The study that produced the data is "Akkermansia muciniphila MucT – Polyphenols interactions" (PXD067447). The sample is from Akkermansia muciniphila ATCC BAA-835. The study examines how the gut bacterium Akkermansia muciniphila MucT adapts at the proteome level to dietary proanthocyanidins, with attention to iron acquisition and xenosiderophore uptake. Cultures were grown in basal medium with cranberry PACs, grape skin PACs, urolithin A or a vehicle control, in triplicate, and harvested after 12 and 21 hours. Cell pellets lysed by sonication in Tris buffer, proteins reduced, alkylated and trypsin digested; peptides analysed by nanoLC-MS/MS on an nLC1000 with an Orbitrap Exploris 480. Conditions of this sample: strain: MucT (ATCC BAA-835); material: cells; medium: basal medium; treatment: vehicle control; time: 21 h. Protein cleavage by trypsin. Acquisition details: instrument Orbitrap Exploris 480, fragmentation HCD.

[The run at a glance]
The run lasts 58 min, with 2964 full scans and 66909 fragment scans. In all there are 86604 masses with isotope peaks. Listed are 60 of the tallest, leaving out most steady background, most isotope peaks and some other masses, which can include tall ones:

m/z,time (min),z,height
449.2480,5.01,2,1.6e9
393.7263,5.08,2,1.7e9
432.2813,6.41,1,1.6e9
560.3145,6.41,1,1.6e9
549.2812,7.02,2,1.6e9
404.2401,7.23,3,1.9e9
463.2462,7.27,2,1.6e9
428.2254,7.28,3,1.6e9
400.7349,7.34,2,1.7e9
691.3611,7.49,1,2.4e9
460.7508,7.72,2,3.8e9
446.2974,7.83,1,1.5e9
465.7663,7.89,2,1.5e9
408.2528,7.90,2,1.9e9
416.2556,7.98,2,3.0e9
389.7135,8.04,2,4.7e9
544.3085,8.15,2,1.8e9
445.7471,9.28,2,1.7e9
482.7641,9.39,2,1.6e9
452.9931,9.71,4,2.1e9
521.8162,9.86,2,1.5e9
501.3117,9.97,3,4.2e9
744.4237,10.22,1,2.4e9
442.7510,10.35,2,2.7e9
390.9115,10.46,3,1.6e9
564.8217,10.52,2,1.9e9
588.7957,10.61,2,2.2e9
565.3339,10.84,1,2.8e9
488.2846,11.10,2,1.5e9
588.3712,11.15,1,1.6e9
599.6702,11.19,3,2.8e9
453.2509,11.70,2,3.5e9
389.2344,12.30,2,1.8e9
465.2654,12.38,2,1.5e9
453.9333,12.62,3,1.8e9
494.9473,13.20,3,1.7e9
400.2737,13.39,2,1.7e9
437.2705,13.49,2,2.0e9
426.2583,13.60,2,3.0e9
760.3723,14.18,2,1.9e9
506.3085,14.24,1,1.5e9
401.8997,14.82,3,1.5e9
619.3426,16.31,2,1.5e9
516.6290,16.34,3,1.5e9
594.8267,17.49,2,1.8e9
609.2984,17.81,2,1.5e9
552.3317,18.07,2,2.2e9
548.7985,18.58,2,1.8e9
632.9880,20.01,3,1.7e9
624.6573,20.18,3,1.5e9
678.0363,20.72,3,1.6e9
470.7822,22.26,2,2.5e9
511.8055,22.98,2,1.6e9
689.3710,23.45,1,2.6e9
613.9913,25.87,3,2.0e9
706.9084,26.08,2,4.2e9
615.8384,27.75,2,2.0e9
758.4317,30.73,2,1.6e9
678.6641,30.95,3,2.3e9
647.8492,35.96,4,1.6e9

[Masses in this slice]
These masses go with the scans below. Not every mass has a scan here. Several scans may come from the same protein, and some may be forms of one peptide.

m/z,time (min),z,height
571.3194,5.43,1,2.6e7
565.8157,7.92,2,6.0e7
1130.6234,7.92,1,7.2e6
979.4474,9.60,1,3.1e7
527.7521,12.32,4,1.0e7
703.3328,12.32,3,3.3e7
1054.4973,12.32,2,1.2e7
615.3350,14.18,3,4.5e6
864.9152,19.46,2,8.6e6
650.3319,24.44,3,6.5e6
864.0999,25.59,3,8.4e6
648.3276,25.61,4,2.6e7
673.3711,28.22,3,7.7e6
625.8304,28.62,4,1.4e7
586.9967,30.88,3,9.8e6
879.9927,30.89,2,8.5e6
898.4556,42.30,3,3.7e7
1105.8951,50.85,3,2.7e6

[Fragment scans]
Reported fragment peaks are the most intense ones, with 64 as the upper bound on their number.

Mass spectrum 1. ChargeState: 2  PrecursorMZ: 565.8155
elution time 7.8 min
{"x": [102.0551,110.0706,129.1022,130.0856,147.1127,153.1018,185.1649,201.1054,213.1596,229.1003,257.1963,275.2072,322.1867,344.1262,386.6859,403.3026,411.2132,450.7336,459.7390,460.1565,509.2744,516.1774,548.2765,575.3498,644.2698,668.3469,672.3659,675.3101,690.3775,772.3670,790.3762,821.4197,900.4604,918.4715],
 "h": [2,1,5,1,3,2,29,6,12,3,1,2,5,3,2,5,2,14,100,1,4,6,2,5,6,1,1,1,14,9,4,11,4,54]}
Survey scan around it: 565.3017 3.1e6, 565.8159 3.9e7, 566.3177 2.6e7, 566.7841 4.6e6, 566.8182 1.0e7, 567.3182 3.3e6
Labelled peaks: y1 +K (147.11), y2 +K (275.21), y3 +K (403.30), y5 +GD (575.35), y6 +D (690.38), y7 +M (821.42), y7++ (411.21), y8 +P (918.47), y8++ (459.74), y9++ +V (509.27), b2 +IV (213.16), y1-H2O (129.10), y1-NH3 (130.09), y2-H2O (257.20), y6-H2O (672.37), y8-H2O (900.46), y8-H2O++ (450.73), a2 (185.16), internal PM-CO (201.11), internal PM (229.10), internal PMD (344.13), internal PMDGD (516.18), internal PMDGDK (644.27)
Shortlist:
1) IVPMDGDKKK 99%
From: GreA/GreB family elongation factor (Amuc_0531, B2UNZ9)

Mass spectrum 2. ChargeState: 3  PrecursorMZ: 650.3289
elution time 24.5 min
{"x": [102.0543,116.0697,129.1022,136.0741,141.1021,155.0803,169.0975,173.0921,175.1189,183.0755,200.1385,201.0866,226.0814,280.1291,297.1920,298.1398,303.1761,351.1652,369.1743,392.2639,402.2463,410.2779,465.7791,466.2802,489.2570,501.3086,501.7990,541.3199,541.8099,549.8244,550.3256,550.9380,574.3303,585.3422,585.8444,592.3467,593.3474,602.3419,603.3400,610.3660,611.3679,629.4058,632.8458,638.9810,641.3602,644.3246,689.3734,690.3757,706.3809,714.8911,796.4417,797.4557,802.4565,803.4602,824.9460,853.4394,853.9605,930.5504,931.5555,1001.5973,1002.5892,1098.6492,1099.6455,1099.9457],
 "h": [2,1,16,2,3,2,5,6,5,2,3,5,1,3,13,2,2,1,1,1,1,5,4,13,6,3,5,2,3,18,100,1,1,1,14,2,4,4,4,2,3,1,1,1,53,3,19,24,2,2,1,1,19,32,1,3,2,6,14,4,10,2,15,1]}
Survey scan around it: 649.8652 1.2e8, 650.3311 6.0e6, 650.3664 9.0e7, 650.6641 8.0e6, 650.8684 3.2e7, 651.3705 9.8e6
Labelled peaks: y1 +R (175.12), y3 +LN (402.25), y4 +V (501.31), y5 +K (629.41), y10++ (593.35), y12++ +QD (714.89), y14++ +GY (824.95), y15++ +G (853.44), y12-NH3++ (706.38), b2-H2O (226.08), a1 (102.05), prec-H2O+++ (644.32), Imm-Y (136.07)
Shortlist:
1) ENGGYQDAKEVEKVLNR 90%
From: GreA/GreB family elongation factor (Amuc_0531, B2UNZ9)
Probable second peptide in the scan: EAPAKLSLWQR/2 at m/z 649.87, with b2 (201.09), b3 (298.14), y2 (303.18), b4 (369.17), y3 (489.26), y4 (602.34), y5 (689.37), y6 (802.46), y7 (930.55)

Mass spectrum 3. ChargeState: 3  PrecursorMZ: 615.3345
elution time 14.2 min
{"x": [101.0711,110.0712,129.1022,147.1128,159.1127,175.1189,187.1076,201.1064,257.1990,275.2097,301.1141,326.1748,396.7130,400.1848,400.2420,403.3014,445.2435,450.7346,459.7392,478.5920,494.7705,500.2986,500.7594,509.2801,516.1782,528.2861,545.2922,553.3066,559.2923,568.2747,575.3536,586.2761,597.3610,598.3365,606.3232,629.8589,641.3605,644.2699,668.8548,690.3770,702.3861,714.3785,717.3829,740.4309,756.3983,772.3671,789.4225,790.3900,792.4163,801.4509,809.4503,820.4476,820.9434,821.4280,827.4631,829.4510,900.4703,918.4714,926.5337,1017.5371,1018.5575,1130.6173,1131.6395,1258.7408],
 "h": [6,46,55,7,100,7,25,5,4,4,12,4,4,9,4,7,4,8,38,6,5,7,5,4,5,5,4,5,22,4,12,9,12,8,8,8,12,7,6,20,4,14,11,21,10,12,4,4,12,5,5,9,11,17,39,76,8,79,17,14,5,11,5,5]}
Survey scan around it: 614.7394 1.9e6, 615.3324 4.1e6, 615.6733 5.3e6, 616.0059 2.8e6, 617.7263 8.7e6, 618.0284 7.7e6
Compared with scan 1, this peptide measures about 713.37 Da heavier. The peaks in common include scan 1's y2, y3, y5, y6, y7, y8, y8++ and y9++. Moved by the same mass: scan 1's b2 to 926.53 (b9 here).
Labelled peaks: y1 +K (147.11), y2 +K (275.21), y3 +K (403.30), y5 +GD (575.35), y6 +D (690.38), y7 +M (821.43), y8 +P (918.47), y8++ (459.74), y9 +V (1017.54), y9++ (509.28), y10 +I (1130.62), y11 +K (1258.74), y11++ (629.86), y15++ (829.45), y15+++ (553.31), b2 +SV (187.11), b6 (586.28), b7 +K (714.38), b8 +I (827.46), b9 +V (926.53), y1-H2O (129.10), y2-H2O (257.20), y8-H2O (900.47), y8-H2O++ (450.73), y9-NH3++ (500.76), y14-NH3++ (792.42), y15-H2O++ (820.45), y15-NH3++ (820.94), b6-H2O (568.27), b8-H2O (809.45), a2 (159.11), internal GDQ (301.11), internal VGDQ (400.18), internal PMDGD (516.18), internal PMDGDK (644.27), Imm-Q (101.07)
Shortlist:
1) SVGDQVKIVPMDGDKKK 99%
From: GreA/GreB family elongation factor (Amuc_0531, B2UNZ9)

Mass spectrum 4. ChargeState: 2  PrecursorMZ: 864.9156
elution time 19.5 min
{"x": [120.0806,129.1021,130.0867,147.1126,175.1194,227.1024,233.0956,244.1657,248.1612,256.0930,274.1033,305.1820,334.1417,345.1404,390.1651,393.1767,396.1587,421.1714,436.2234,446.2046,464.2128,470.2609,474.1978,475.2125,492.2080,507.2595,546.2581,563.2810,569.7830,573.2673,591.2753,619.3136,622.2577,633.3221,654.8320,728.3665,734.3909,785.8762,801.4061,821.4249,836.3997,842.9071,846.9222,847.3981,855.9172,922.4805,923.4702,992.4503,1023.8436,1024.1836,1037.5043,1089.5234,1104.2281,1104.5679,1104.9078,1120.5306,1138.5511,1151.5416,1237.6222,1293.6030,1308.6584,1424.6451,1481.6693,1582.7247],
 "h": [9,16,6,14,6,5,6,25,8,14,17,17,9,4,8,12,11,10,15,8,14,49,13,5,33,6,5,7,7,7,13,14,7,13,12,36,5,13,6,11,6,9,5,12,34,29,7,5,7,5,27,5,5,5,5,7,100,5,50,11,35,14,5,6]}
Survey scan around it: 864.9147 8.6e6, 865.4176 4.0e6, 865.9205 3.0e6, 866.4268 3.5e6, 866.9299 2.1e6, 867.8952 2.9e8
Labelled peaks: y1 +K (147.11), y2 +T (248.16), y3 +G (305.18), y4 +M (436.22), y5 +A (507.26), y7 +RA (734.39), y8 +S (821.42), y9 +T (922.48), y10 +D (1037.50), y11 +T (1138.55), y11++ (569.78), y12 +V (1237.62), y12++ (619.31), y13 +A (1308.66), y13++ (654.83), y14++ +F (728.37), y15++ +D (785.88), y16++ +T (836.40), b3 +GTD (274.10), b4 +F (421.17), b5 +A (492.21), b6 +V (591.28), b11 (1151.54), b13 +AA (1293.60), b14 +M (1424.65), b15 +G (1481.67), b16 +T (1582.72), y1-H2O (129.10), y1-NH3 (130.09), y11-H2O (1120.53), b3-H2O (256.09), b5-H2O (474.20), b6-H2O (573.27), a4 (393.18), a5 (464.21), a6 (563.28), prec-H2O++ (855.92), internal DFA (334.14), Imm-F (120.08)
Shortlist:
1) GTDFAVTDTSRAAMGTK 99%
From: GreA/GreB family elongation factor (Amuc_0531, B2UNZ9)

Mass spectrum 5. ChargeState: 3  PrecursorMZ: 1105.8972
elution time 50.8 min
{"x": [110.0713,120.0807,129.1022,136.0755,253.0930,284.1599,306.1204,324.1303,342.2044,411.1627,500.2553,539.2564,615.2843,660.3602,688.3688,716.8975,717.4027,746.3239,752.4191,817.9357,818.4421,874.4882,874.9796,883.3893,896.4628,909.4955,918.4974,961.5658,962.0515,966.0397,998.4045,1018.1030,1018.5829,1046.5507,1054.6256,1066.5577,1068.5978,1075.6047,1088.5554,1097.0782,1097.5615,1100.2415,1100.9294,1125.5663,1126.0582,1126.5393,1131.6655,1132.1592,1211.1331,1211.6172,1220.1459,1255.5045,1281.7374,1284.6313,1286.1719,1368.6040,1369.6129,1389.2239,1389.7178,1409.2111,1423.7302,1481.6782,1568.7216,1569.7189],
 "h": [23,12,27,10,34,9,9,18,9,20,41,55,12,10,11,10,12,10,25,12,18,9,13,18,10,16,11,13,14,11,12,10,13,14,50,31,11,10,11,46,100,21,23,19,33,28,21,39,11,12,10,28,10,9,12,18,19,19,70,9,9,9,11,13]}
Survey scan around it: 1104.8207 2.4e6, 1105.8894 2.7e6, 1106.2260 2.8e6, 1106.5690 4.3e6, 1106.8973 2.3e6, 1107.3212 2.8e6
Labelled peaks: y5 (500.26), y6 +D (615.28), y7 +M (746.32), y8 +H (883.39), y9 +D (998.40), y11 +EQ (1255.50), y12 +I (1368.60), y13 +L (1481.68), y14 +S (1568.72), y21++ (1125.57), y26++ (1389.22), b2 +HD (253.09), b3 +A (324.13), b4 +S (411.16), b5 +K (539.26), b8 +PLF (896.46), b10 +GL (1066.56), b13++ +PVG (660.36), b14++ +I (716.90), b15++ +A (752.42), b16++ +M (817.94), b17++ +L (874.49), b3-H2O (306.12), b18-NH3++ (909.50), b19-NH3++ (966.04), Imm-H (110.07), Imm-F (120.08), b14++ M+1 (717.40), b16++ M+1 (818.44), y21++ M+1 (1126.06), y12 M+1 (1369.61), y14 M+1 (1569.72)
Shortlist:
1) HDASKPLFGLPVGIAMLSLIEQDHMDGGPNR 99%
From: GreA/GreB family elongation factor (Amuc_0531, B2UNZ9)

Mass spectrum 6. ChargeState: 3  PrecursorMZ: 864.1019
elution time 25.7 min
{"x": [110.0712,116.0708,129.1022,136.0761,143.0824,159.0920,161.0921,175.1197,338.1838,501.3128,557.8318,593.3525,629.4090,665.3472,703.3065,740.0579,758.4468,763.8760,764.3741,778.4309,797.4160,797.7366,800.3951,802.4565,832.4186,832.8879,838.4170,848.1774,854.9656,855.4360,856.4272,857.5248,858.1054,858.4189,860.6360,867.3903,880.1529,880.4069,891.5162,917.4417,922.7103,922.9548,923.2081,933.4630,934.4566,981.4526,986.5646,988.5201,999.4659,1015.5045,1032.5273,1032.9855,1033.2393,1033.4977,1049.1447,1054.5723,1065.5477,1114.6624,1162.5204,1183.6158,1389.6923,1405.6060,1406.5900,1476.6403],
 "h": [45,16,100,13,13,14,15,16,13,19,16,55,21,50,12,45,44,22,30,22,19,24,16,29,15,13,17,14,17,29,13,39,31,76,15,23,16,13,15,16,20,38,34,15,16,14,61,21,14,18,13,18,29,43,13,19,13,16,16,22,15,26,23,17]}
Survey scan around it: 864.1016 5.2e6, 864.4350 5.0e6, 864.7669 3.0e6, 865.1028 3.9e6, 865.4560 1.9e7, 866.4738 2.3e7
Compared with scan 2, the neutral mass is about 641.32 Da heavier. The peaks in common include that scan's y1, y4, y5 and y10++.
Labelled peaks: y1 +R (175.12), y4 +VLN (501.31), y5 +K (629.41), y6 +E (758.45), y7 +V (857.52), y8 +E (986.56), y9 +K (1114.66), y9++ (557.83), y10++ +A (593.35), b10 (999.47), b11 +Y (1162.52), b13 +QD (1405.61), b13++ (703.31), b14 +A (1476.64), b16++ +KE (867.39), b18++ +VE (981.45), prec-H2O+++ (858.11), prec-NH3+++ (858.42), Imm-Y (136.08)
Shortlist:
1) AEGDLRENGGYQDAKEVEKVLNR 90%
From: GreA/GreB family elongation factor (Amuc_0531, B2UNZ9)

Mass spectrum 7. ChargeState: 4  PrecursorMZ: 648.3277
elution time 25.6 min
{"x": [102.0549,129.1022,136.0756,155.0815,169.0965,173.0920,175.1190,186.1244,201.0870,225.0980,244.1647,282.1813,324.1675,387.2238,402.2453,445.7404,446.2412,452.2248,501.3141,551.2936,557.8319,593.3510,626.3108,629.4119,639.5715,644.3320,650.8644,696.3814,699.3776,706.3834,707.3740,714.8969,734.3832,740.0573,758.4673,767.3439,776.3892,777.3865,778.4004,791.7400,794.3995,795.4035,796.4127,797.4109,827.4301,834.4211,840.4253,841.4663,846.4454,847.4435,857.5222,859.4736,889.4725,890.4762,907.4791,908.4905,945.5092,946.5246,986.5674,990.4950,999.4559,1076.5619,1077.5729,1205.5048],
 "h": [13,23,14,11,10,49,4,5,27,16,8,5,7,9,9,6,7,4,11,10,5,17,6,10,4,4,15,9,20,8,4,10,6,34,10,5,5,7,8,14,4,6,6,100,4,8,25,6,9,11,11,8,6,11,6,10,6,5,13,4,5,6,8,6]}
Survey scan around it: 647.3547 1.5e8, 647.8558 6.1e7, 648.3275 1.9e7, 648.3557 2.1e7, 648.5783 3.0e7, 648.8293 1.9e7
The same neutral mass as scan 6, in a different charge state and at about the same time. The peaks in common include that scan's b10, y1, y4, y5, y7, y8, y9++ and y10++.
Labelled peaks: y1 +R (175.12), y3 +LN (402.25), y4 +V (501.31), y5 +K (629.41), y7 +VE (857.52), y8 +E (986.57), y9++ +K (557.83), y10++ +A (593.35), y11++ +D (650.86), y12++ +Q (714.90), y19+++ (740.06), y20+++ +D (778.40), y21+++ +G (797.41), y22+++ +E (840.43), b2 +AE (201.09), b10 (999.46), y12-NH3++ (706.38), a2 (173.09), Imm-E (102.05), Imm-Y (136.08)
Shortlist:
1) AEGDLRENGGYQDAKEVEKVLNR 99%
From: GreA/GreB family elongation factor (Amuc_0531, B2UNZ9)
Probable second peptide in the scan: SHVQVPYGKVFPIANER/3 at m/z 647.68, with b2 (225.10), b3 (324.17), b4 (452.22), b5 (551.29), y6 (699.38), y7 (846.45), y8 (945.51)

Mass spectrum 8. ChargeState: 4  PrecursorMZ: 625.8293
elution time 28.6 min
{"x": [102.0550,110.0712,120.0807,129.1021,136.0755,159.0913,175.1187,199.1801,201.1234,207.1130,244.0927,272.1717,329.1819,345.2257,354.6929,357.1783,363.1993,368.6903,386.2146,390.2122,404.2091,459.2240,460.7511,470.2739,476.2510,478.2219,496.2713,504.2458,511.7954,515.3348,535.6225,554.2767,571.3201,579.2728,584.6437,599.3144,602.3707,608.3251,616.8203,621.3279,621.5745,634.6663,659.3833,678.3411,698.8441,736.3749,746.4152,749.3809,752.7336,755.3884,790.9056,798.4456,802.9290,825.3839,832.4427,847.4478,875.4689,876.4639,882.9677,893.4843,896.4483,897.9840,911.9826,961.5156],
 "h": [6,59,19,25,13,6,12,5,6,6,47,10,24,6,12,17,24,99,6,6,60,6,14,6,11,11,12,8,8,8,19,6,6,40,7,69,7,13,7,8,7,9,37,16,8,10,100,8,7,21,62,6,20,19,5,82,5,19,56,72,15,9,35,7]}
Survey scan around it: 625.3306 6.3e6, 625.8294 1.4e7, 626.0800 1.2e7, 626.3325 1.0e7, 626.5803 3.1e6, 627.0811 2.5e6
Labelled peaks: y1 +R (175.12), y3 +TS (363.20), y4 +D (478.22), y5 +T (579.27), y6 +V (678.34), y7 +A (749.38), y8 +F (896.45), y13++ (698.84), y14++ +L (755.39), y15++ +A (790.91), y16++ +L (847.45), y17++ +A (882.97), y18+++ +H (634.67), b4 (470.27), b5 +E (599.31), b6 +H (736.37), b6++ (368.69), b7++ +A (404.21), b8++ +L (460.75), b9++ +A (496.27), b15++ (802.93), b15+++ (535.62), b16++ +F (876.46), b16+++ (584.64), b17++ +A (911.98), b17+++ (608.33), b18++ +V (961.52), a5 (571.32), prec-H2O++++ (621.33), prec-NH3++++ (621.57), internal VT (201.12), internal ARGT (386.21), Imm-E (102.06), Imm-H (110.07), Imm-F (120.08)
Shortlist:
1) RAELEHALALARGTDFAVTDTSR 99%
From: GreA/GreB family elongation factor (Amuc_0531, B2UNZ9)

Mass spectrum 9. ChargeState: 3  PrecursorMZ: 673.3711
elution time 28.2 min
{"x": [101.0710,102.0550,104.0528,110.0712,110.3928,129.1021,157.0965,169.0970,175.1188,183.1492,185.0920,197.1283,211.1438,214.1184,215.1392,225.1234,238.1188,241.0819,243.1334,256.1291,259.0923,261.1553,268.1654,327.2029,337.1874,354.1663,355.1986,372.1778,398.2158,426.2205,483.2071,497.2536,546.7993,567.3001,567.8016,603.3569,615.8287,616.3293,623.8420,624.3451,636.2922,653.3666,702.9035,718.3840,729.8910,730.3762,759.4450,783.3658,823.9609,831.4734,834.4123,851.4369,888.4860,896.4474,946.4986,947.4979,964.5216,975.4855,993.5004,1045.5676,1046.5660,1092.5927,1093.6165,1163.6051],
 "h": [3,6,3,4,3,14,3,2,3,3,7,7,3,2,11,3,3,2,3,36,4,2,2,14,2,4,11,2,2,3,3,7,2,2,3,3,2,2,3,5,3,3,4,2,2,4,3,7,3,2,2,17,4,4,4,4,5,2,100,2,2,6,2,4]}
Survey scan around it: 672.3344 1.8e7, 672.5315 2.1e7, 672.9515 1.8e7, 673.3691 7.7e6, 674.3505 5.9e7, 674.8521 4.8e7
Labelled peaks: y2 +NK (261.16), y3 +H (398.22), y7 (851.44), y7++ (426.22), y8 +I (964.52), y11++ +NVK (653.37), y12++ +V (702.90), y13++ +L (759.45), y14++ +E (823.96), y15++ +E (888.49), b2 +EL (243.13), b3 +E (372.18), y1-H2O (129.10), y7-NH3 (834.41), y8-H2O (946.50), y8-NH3 (947.50), b2-H2O (225.12), b3-H2O (354.17), b4-H2O (483.21), b11-NH3++ (624.35), a1 (102.06), a2 (215.14), internal LVN (327.20), Imm-H (110.07)
Shortlist:
1) ELEELVNVKIPENLHNK 99%
From: GreA/GreB family elongation factor (Amuc_0531, B2UNZ9)
Probable second peptide in the scan: SPAVPLFSESTGR/2 at m/z 674.35, with y1 (175.12), b2 (185.09), b3 (256.13), b4 (355.20), y6 (636.29), y7 (783.37), y8 (896.45), y9 (993.50), y11 (1163.61)

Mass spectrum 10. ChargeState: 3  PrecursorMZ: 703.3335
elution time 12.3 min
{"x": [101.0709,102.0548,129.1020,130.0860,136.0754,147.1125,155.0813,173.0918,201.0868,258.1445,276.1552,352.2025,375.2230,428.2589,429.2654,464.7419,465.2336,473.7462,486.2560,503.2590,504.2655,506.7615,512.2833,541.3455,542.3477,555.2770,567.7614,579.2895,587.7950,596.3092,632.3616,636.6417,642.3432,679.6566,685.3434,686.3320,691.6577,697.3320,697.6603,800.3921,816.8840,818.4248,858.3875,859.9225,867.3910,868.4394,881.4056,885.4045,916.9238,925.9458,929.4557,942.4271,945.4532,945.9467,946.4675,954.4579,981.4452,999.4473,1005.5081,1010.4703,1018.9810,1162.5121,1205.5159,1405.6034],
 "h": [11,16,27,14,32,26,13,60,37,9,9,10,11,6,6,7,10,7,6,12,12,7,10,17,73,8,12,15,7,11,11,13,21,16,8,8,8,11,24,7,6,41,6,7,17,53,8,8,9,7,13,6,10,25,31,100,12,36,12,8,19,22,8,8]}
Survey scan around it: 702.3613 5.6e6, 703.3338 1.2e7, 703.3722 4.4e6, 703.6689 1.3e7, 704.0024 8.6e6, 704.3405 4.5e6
Compared with scan 7, the neutral mass is about 482.30 Da lighter. Shared peaks include scan 7's b2 and b10. Moved by the same mass, divided by the ion's charge: scan 7's y5 to 147.11 (y1 here), y7 to 375.22 (y3 here), y8 to 504.27 (y4 here), y10++ to 352.20 (y6++ here), y12++ to 473.75 (y8++ here).
Labelled peaks: y1 +K (147.11), y2 +E (276.16), y3 +V (375.22), y4 +E (504.27), y5 +K (632.36), y6++ +A (352.20), y7 +D (818.42), y8++ +Q (473.75), y9++ +Y (555.28), y15++ (868.44), y16++ +D (925.95), y17++ +G (954.46), y17+++ (636.64), y18++ +E (1018.98), y18+++ (679.66), b2 +AE (201.09), b8 (885.40), b9 +G (942.43), b10 +G (999.45), b11 +Y (1162.51), b13 +QD (1405.60), b16++ +AKE (867.39), b17++ +V (916.92), b18++ +E (981.45), y1-H2O (129.10), y1-NH3 (130.09), y2-H2O (258.14), y4-H2O (486.26), y8-NH3 (929.46), y8-H2O++ (464.74), y8-NH3++ (465.23), y15-NH3++ (859.92), y17-H2O++ (945.45), y17-NH3++ (945.95), y18-NH3++ (1010.47), b16-H2O++ (858.39), a2 (173.09), prec-H2O+++ (697.33), prec-NH3+++ (697.66), Imm-Q (101.07), Imm-E (102.05), Imm-Y (136.08)
Shortlist:
1) AEGDLRENGGYQDAKEVEK 99%
From: GreA/GreB family elongation factor (Amuc_0531, B2UNZ9)

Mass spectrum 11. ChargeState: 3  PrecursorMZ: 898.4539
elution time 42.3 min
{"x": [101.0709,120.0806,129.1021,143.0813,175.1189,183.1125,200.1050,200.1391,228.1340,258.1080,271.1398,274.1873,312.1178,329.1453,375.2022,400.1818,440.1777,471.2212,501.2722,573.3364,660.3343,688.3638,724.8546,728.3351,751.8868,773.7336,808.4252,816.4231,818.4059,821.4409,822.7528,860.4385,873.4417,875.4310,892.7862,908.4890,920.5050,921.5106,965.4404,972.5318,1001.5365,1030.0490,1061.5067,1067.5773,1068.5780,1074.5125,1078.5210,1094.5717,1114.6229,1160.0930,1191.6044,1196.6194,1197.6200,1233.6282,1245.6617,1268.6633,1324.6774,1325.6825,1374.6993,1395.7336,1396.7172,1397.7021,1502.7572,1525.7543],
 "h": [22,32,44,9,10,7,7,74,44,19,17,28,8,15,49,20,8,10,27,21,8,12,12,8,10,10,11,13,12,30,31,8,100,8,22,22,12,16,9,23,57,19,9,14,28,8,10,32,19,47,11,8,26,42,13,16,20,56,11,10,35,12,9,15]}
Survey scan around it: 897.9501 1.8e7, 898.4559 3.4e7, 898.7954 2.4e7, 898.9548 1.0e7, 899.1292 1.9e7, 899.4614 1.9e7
Labelled peaks: y1 +R (175.12), y2 +V (274.19), y5 +VAE (573.34), y6 +D (688.36), y7 +Q (816.42), y8 +G (873.44), y9 +K (1001.54), y9++ (501.27), y10 +I (1114.62), y11 +M (1245.66), y12 +E (1374.70), y13 +Q (1502.76), y13++ (751.89), y14++ +I (808.43), y16++ +SI (908.49), y17++ +K (972.53), y18++ +D (1030.05), y19++ +E (1094.57), y20++ +M (1160.09), y21++ +F (1233.63), y21+++ (822.75), b2 +NL (228.13), b3 +F (375.20), b8 (965.44), b9 +I (1078.52), b10 +I (1191.60), b11++ +Q (660.33), b12++ +E (724.85), b9-NH3 (1061.51), a2 (200.14), prec-NH3+++ (892.79), internal QE (258.11), Imm-Q (101.07), Imm-F (120.08)
Shortlist:
1) NLFMEDKSIIQEMIKGQDVAEVR 90%
From: GreA/GreB family elongation factor (Amuc_0531, B2UNZ9)
Probable second peptide in the scan: AAQEAGAEFVGFEDLIK/2 at m/z 897.95, with b2 (143.08), b3 (271.14), b4 (400.18), b5 (471.22), y7 (821.44), y8 (920.51), y9 (1067.58), y10 (1196.62), y12 (1324.68)

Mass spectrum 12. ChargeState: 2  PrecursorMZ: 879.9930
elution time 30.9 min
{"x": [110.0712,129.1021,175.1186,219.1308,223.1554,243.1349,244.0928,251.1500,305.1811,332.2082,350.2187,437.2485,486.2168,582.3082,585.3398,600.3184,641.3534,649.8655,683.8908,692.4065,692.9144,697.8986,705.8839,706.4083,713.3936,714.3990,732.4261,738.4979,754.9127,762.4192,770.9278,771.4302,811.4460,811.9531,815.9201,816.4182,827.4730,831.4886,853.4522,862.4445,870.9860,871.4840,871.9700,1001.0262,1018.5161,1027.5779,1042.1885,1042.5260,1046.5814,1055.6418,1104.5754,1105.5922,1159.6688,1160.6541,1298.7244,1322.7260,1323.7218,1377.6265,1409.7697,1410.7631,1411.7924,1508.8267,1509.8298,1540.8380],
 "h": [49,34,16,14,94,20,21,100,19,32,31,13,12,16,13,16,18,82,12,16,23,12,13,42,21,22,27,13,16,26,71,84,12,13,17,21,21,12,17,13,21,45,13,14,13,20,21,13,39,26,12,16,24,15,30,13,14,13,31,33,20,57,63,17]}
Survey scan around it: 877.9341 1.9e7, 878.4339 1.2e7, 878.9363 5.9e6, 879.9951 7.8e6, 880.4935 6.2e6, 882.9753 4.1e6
Labelled peaks: y3 +TGK (305.18), y7 (732.43), y8 +V (831.49), y10 +SQ (1046.58), y11 +L (1159.67), y12 +Y (1322.73), y13 +S (1409.77), y14 +V (1508.83), y14++ (754.91), y15++ +I (811.45), b2 +HI (251.15), b3 +V (350.22), b4 +S (437.25), b5 +Y (600.32), b6 +L (713.39), y1-H2O (129.10), b3-H2O (332.21), b5-H2O (582.31), b12-H2O (1323.72), a2 (223.16), prec-H2O++ (870.99), prec-NH3++ (871.48), internal EL (243.13), Imm-H (110.07), y15++ M+1 (811.95), y13 M+1 (1410.76), y14 M+1 (1509.83)
Shortlist:
1) HIVSYLSQVGKELTGK 99%
From: GreA/GreB family elongation factor (Amuc_0531, B2UNZ9)

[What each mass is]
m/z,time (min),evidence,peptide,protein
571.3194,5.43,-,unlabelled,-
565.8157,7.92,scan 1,IVPMDGDKKK,GreA/GreB family elongation factor (B2UNZ9)
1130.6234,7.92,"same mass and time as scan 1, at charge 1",IVPMDGDKKK,GreA/GreB family elongation factor (B2UNZ9)
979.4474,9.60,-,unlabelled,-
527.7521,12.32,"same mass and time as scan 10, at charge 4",AEGDLRENGGYQDAKEVEK,GreA/GreB family elongation factor (B2UNZ9)
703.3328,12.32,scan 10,AEGDLRENGGYQDAKEVEK,GreA/GreB family elongation factor (B2UNZ9)
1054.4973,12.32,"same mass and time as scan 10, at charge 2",AEGDLRENGGYQDAKEVEK,GreA/GreB family elongation factor (B2UNZ9)
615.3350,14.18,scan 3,SVGDQVKIVPMDGDKKK,GreA/GreB family elongation factor (B2UNZ9)
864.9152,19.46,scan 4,GTDFAVTDTSRAAMGTK,GreA/GreB family elongation factor (B2UNZ9)
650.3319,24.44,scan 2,ENGGYQDAKEVEKVLNR,GreA/GreB family elongation factor (B2UNZ9)
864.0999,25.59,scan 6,AEGDLRENGGYQDAKEVEKVLNR,GreA/GreB family elongation factor (B2UNZ9)
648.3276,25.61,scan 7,AEGDLRENGGYQDAKEVEKVLNR,GreA/GreB family elongation factor (B2UNZ9)
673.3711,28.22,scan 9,ELEELVNVKIPENLHNK,GreA/GreB family elongation factor (B2UNZ9)
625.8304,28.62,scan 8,RAELEHALALARGTDFAVTDTSR,GreA/GreB family elongation factor (B2UNZ9)
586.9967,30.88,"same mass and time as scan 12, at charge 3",HIVSYLSQVGKELTGK,GreA/GreB family elongation factor (B2UNZ9)
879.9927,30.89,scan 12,HIVSYLSQVGKELTGK,GreA/GreB family elongation factor (B2UNZ9)
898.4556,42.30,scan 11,NLFMEDKSIIQEMIKGQDVAEVR,GreA/GreB family elongation factor (B2UNZ9)
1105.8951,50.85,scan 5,HDASKPLFGLPVGIAMLSLIEQDHMDGGPNR,GreA/GreB family elongation factor (B2UNZ9)

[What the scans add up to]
- Scans 1, 2, 3, 4, 5, 6, 7, 8, 9, 10, 11 and 12: 11 peptides of GreA/GreB family elongation factor (Amuc_0531, B2UNZ9). These scans cover residues 352-382, 388-410, 472-488, 493-515, 517-545 and 572-604 of its 615 residues.